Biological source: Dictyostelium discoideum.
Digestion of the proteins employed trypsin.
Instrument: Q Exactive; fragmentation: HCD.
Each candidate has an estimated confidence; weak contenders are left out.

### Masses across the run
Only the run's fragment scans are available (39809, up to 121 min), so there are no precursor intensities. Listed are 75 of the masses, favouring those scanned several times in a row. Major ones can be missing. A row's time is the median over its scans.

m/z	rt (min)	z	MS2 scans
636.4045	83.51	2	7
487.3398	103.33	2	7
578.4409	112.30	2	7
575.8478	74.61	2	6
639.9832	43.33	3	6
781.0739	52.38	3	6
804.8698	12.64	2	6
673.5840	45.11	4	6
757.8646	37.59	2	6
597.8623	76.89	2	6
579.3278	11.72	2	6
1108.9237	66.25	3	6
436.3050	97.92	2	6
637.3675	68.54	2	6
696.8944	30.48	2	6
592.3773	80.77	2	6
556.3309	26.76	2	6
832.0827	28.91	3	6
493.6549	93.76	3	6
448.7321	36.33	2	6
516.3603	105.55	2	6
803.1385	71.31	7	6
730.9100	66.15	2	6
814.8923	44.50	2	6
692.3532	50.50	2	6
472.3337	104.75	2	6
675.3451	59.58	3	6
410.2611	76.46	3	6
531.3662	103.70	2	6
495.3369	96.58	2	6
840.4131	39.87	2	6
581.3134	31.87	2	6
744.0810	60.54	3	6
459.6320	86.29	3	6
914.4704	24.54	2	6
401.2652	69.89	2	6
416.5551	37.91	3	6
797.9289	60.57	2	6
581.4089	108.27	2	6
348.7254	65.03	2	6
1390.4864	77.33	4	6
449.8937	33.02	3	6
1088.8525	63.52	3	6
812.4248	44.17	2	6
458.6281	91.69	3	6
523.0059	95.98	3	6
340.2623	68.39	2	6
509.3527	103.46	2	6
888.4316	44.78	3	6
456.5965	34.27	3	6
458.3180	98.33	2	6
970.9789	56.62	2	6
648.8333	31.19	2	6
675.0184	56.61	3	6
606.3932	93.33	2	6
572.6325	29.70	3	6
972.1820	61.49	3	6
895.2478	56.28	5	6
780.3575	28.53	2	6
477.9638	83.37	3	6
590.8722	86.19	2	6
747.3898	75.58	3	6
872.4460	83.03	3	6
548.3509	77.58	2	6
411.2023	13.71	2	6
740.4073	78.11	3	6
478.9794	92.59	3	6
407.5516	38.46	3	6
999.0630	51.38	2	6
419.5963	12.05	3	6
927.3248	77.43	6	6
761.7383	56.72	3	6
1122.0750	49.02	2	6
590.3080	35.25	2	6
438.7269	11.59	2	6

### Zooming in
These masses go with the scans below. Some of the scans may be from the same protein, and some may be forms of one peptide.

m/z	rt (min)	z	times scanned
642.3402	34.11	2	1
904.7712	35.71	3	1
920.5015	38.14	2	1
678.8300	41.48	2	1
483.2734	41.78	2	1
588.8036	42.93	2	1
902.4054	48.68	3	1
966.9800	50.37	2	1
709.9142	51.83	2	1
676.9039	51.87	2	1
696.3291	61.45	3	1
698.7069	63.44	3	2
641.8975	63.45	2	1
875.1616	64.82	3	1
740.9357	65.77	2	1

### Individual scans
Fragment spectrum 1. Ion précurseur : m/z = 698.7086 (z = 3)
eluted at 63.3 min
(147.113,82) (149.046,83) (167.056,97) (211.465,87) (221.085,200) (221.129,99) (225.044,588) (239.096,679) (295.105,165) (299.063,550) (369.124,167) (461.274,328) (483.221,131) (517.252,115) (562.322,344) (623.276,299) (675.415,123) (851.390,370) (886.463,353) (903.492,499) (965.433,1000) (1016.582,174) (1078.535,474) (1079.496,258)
Putative peptide: VVHGDDLDNLLNNLTSQVK
Certainty: good, 90%
Source protein: Paxillin-B (paxB, Q8MML5)
Assigned peaks:
147.113,y1
461.274,y4
483.221,b9^2+
562.322,y5
623.276,b6
675.415,y6
851.390,b8
886.463,y8-NH3
903.492,y8
965.433,b9
1016.582,y9
1078.535,b10

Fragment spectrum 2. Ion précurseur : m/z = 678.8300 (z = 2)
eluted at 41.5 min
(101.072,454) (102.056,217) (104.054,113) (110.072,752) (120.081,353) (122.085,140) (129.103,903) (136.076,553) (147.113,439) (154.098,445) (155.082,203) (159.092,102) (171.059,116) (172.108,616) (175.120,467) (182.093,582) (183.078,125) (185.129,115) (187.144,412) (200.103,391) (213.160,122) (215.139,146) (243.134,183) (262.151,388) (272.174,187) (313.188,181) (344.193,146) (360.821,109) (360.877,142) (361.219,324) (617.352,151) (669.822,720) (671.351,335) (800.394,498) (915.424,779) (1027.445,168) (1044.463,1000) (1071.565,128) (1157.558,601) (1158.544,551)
Putative peptide: QALEDEYFVSR
Certainty: firm, 99%
Source protein: Citrate synthase, peroxisomal (cshA, Q8MQU6)
Assigned peaks:
101.072,a1
102.056,immonium E
120.081,immonium F
136.076,immonium Y
172.108,a2
175.120,y1
182.093,b2-H2O
183.078,b2-NH3
185.129,internal-AL
200.103,b2
215.139,internal-LE-CO
243.134,internal-LE
262.151,y2
313.188,b3
344.193,y3-NH3
361.219,y3
669.822,p-H2O^2+
671.351,y5
800.394,y6
915.424,y7
1027.445,y8-NH3
1044.463,y8
1157.558,y9

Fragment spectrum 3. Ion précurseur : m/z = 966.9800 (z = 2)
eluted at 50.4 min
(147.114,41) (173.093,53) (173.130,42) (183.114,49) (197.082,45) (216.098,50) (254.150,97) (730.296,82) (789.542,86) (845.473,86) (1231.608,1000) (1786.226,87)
Putative peptide: VTATNSQPSSDDLDELLK
Certainty: tentative, 60%
Source protein: Paxillin-B (paxB, Q8MML5), if the peptide is right
Assigned peaks:
147.114,y1
173.093,internal-TA
173.130,a2
183.114,b2-H2O
216.098,internal-TN
254.150,b3-H2O
845.473,y7
1231.608,y11

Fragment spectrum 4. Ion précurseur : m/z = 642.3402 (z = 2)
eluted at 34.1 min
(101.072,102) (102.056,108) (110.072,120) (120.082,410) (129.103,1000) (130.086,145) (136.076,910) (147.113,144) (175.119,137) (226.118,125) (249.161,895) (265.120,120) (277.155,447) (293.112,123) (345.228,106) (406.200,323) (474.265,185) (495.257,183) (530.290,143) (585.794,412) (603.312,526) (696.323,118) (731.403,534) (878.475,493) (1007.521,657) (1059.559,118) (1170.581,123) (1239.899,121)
Putative peptide: IYEFKEELGR
Certainty: firm, 99%
Source protein: Myosin light chain kinase A (mlkA, P25323)
Assigned peaks:
102.056,immonium E
120.082,immonium F
136.076,immonium Y
175.119,y1
249.161,a2
265.120,internal-YE-CO
277.155,b2
293.112,internal-YE
345.228,y3
406.200,b3
474.265,y4
495.257,y8-H2O^2+
585.794,y9^2+
603.312,y5
731.403,y6
878.475,y7
1007.521,y8
1170.581,y9

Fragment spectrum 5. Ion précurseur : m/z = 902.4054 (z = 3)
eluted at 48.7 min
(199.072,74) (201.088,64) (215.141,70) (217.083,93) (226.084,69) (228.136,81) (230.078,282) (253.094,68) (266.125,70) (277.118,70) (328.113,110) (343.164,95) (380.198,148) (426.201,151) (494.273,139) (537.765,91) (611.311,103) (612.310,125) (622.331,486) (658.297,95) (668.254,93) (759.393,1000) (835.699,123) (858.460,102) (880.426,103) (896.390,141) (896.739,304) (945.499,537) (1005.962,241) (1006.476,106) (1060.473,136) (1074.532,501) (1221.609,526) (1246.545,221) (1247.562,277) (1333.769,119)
Putative peptide: ESEAYN(deam)HDSYSSIFESVHQTAFR
Certainty: tentative, 50%
Other possibilities: ESEAYNHDSYSSIFESVHQTAFR as its M+1 isotope [speculative, 35%]
Either deamidation, or the instrument picked a heavier isotope.
Source protein: Mitochondrial-processing peptidase subunit alpha-2 (mppA2, Q54F93)
Assigned peaks, taking the likeliest candidate:
199.072,b2-H2O
201.088,internal-EA
217.083,b2
253.094,internal-N(deam)H
266.125,internal-HQ
277.118,internal-FE
328.113,b3-H2O
380.198,y6^2+
494.273,y4
537.765,y9^2+
611.311,y10^2+
622.331,y5
759.393,y6
858.460,y7
896.390,p-H2O^3+
896.739,p-NH3^3+
945.499,y8
1005.962,y17^2+
1074.532,y9
1221.609,y10

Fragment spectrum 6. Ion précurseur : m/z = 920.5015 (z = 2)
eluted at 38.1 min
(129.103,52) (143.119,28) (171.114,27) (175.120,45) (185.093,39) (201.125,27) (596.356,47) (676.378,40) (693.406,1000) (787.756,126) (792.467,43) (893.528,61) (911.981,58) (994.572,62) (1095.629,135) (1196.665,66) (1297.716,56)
Putative peptide: GLSPSTTTTTTVPPPVQR
Certainty: firm, 99%
Source protein: Paxillin-B (paxB, Q8MML5)
Assigned peaks:
143.119,a2
171.114,b2
175.120,y1
185.093,internal-SP
201.125,internal-LS
596.356,y5
676.378,y6-NH3
693.406,y6
792.467,y7
893.528,y8
911.981,p-NH3^2+
994.572,y9
1095.629,y10
1196.665,y11
1297.716,y12

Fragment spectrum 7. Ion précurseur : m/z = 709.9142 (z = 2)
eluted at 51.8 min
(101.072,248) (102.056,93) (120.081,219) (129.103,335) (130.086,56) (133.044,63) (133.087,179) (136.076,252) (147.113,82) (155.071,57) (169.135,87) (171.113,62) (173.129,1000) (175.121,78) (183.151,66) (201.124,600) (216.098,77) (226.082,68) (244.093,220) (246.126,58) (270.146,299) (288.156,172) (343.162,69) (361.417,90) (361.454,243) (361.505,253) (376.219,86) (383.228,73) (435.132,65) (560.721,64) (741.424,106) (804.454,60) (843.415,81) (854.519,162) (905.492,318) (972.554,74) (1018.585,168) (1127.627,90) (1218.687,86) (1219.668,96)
Putative peptide: TVSLITSEIVAASK
Certainty: firm, 99%
Source protein: Mitochondrial-processing peptidase subunit alpha-2 (mppA2, Q54F93)
Assigned peaks:
102.056,immonium E
129.103,y1-H2O
130.086,y1-NH3
147.113,y1
171.113,internal-VA
173.129,a2
201.124,b2
270.146,b3-H2O
288.156,b3
376.219,y4
383.228,b4-H2O
804.454,y8
905.492,y9
1018.585,y10
1218.687,y12

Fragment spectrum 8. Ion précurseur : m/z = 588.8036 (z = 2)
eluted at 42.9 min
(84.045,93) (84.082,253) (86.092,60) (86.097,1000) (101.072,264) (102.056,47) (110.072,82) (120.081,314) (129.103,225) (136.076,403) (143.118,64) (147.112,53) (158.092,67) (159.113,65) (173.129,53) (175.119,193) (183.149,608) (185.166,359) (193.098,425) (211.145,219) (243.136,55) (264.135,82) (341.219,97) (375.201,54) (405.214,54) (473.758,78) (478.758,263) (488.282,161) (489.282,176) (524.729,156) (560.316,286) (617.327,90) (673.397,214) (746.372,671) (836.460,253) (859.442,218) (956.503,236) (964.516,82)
Putative peptide: GYPIEELAER
Certainty: firm, 99%
Source protein: Citrate synthase, peroxisomal (cshA, Q8MQU6)
Assigned peaks:
84.045,immonium E-H2O
86.097,immonium L/I
102.056,immonium E
136.076,immonium Y
158.092,y1-NH3
175.119,y1
183.149,internal-PI-CO
193.098,a2
211.145,internal-PI
243.136,internal-IE
375.201,y3
478.758,y8^2+
488.282,y4
617.327,y5
746.372,y6
859.442,y7
956.503,y8
Probable co-eluting peptide: VIQYLASVAGR, charge 2, m/z 588.84; its peaks: b3 341.219, y5 489.282, y6 560.316, y7 673.397, y8 836.460

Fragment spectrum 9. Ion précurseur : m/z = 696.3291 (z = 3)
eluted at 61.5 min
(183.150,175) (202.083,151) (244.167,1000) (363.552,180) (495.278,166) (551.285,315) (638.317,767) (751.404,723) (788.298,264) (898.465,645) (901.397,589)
Putative peptide: DSEDNNLINSSFLSGSYPK
Certainty: good, 90%
Source protein: Protein P80 (p80, Q7YXD4)
Assigned peaks:
202.083,internal-NS
244.167,y2
551.285,y5
638.317,y6
751.404,y7
898.465,y8
901.397,b8

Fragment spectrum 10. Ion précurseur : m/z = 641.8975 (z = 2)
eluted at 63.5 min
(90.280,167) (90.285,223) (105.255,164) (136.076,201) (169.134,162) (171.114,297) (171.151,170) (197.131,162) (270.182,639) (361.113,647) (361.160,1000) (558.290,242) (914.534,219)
Putative peptide: IGVVPVFVDIPK
Certainty: good, 90%
Source protein: Uncharacterized protein (DDB_G0269976, Q55CN9)
Assigned peaks:
171.114,b2
270.182,b3
558.290,internal-PVFVD
914.534,y8

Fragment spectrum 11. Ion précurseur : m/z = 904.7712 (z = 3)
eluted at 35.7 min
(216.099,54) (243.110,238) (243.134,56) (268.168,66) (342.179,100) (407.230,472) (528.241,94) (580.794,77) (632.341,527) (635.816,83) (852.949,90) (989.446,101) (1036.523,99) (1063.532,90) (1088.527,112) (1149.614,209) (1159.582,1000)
Putative peptide: ATLETTSGNNVYSSQPSQSQPQPYK
Certainty: tentative, 60%
Source protein: Paxillin-B (paxB, Q8MML5), if the peptide is right
Assigned peaks:
216.099,internal-SQ
243.134,internal-LE
268.168,b3-H2O
407.230,y3
528.241,internal-PSQSQ
632.341,y5
635.816,y11-NH3^2+
989.446,b10
1088.527,b11
1159.582,y10

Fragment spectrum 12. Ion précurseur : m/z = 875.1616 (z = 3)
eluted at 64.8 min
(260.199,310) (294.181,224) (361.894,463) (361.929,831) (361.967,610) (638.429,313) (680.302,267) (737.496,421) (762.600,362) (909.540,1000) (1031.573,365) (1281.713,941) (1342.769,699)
Putative peptide: KPTLVVVGDVSDAPTIESVQSQLKL
Certainty: good, 90%
Source protein: Mitochondrial-processing peptidase subunit alpha-2 (mppA2, Q54F93)
Assigned peaks:
260.199,y2
638.429,b6
737.496,b7
909.540,b9
1031.573,y9
1281.713,b13
1342.769,y12

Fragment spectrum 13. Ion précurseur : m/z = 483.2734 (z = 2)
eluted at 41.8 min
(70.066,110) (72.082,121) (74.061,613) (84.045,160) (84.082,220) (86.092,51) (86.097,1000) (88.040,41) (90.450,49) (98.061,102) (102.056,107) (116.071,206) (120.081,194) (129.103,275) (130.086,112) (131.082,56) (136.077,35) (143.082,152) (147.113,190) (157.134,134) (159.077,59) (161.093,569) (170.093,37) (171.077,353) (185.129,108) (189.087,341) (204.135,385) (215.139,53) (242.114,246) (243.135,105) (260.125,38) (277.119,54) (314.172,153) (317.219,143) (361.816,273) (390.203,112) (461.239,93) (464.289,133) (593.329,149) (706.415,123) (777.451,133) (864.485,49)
Putative peptide: TSALEFIGK
Certainty: firm, 99%
Source protein: Mitochondrial-processing peptidase subunit alpha-2 (mppA2, Q54F93)
Assigned peaks:
74.061,a1
84.045,immonium E-H2O
84.082,immonium K-NH3
86.097,immonium L/I
102.056,immonium E
120.081,immonium F
129.103,y1-H2O
130.086,y1-NH3
131.082,internal-SA-CO
147.113,y1
157.134,internal-AL-CO
159.077,internal-SA
161.093,a2
171.077,b2-H2O
185.129,internal-AL
189.087,b2
204.135,y2
215.139,internal-LE-CO
242.114,b3-H2O
243.135,internal-LE
260.125,b3
277.119,internal-EF
314.172,internal-ALE
317.219,y3
390.203,internal-LEF
461.239,internal-ALEF
464.289,y4
593.329,y5
706.415,y6
777.451,y7
864.485,y8

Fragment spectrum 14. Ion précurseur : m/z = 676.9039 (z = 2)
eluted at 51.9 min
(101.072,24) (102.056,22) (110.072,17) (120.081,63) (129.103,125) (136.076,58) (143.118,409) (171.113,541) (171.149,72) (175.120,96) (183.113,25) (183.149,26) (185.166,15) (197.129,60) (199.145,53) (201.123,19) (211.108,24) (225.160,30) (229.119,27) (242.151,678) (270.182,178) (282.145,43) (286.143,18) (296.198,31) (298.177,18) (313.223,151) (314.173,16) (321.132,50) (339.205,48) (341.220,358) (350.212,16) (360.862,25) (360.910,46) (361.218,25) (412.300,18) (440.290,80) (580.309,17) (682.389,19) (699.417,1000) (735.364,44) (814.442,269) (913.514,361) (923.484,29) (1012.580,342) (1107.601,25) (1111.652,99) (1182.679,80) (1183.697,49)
Putative peptide: AVAVVVDPLQSVR
Certainty: firm, 99%
Source protein: 26S proteasome non-ATPase regulatory subunit 14 (psmD14, Q86IJ1)
Assigned peaks:
101.072,immonium Q
143.118,a2
171.113,b2
171.149,internal-VV-CO
175.120,y1
199.145,internal-VV
242.151,b3
270.182,internal-VAV
313.223,a4
314.173,internal-VVD
339.205,internal-PLQ
341.220,b4
350.212,y6^2+
361.218,y3
440.290,b5
682.389,y6-NH3
699.417,y6
814.442,y7
913.514,y8
1012.580,y9
1111.652,y10
1182.679,y11

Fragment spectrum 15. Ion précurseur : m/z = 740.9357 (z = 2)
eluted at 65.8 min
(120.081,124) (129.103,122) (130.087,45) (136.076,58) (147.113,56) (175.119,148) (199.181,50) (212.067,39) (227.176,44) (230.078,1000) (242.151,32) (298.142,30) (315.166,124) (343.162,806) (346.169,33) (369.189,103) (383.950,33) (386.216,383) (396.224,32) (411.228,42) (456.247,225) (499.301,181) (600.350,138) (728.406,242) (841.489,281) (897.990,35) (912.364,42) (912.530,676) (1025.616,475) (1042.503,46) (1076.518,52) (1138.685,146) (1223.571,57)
Putative peptide: DNLLIALQTLPNR
Certainty: firm, 99%
Source protein: Mitochondrial-processing peptidase subunit alpha-2 (mppA2, Q54F93)
Assigned peaks:
175.119,y1
199.181,internal-LL-CO
212.067,b2-H2O
227.176,internal-LL
230.078,b2
242.151,internal-LQ
315.166,a3
343.162,b3
369.189,y3-NH3
386.216,y3
456.247,b4
499.301,y4
600.350,y5
728.406,y6
841.489,y7
912.530,y8
1025.616,y9

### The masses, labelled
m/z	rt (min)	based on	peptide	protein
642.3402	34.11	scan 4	IYEFKEELGR	mlkA
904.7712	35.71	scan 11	ATLETTSGNNVYSSQPSQSQPQPYK (uncertain)	paxB, if the peptide is right
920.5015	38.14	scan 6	GLSPSTTTTTTVPPPVQR	paxB
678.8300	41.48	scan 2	QALEDEYFVSR	cshA
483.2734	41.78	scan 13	TSALEFIGK	mppA2
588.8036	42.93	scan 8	GYPIEELAER	cshA
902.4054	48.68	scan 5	ESEAYN(deam)HDSYSSIFESVHQTAFR (uncertain)	mppA2
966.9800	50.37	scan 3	VTATNSQPSSDDLDELLK (uncertain)	paxB, if the peptide is right
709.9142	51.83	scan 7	TVSLITSEIVAASK	mppA2
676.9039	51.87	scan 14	AVAVVVDPLQSVR	psmD14
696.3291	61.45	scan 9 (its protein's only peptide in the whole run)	DSEDNNLINSSFLSGSYPK	p80 (rests on one peptide)
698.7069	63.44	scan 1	VVHGDDLDNLLNNLTSQVK	paxB
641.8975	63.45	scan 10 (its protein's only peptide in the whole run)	IGVVPVFVDIPK	Uncharacterized protein (Q55CN9) (rests on one peptide)
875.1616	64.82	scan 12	KPTLVVVGDVSDAPTIESVQSQLKL	mppA2
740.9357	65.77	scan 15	DNLLIALQTLPNR	mppA2

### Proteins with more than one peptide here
- Scans 1 and 6: 2 peptides of Paxillin-B (paxB, Q8MML5). These scans cover residues 238-255 and 305-323 of its 569 residues. Scans 3 and 11 may belong here too.
- Scans 2 and 8: 2 peptides of Citrate synthase, peroxisomal (cshA, Q8MQU6). These scans cover residues 106-115 and 385-395 of its 492 residues.
- Scans 5, 7, 12, 13 and 15: 5 peptides of Mitochondrial-processing peptidase subunit alpha-2 (mppA2, Q54F93). These scans cover residues 103-115, 146-168, 338-351, 376-384 and 421-445 of its 445 residues.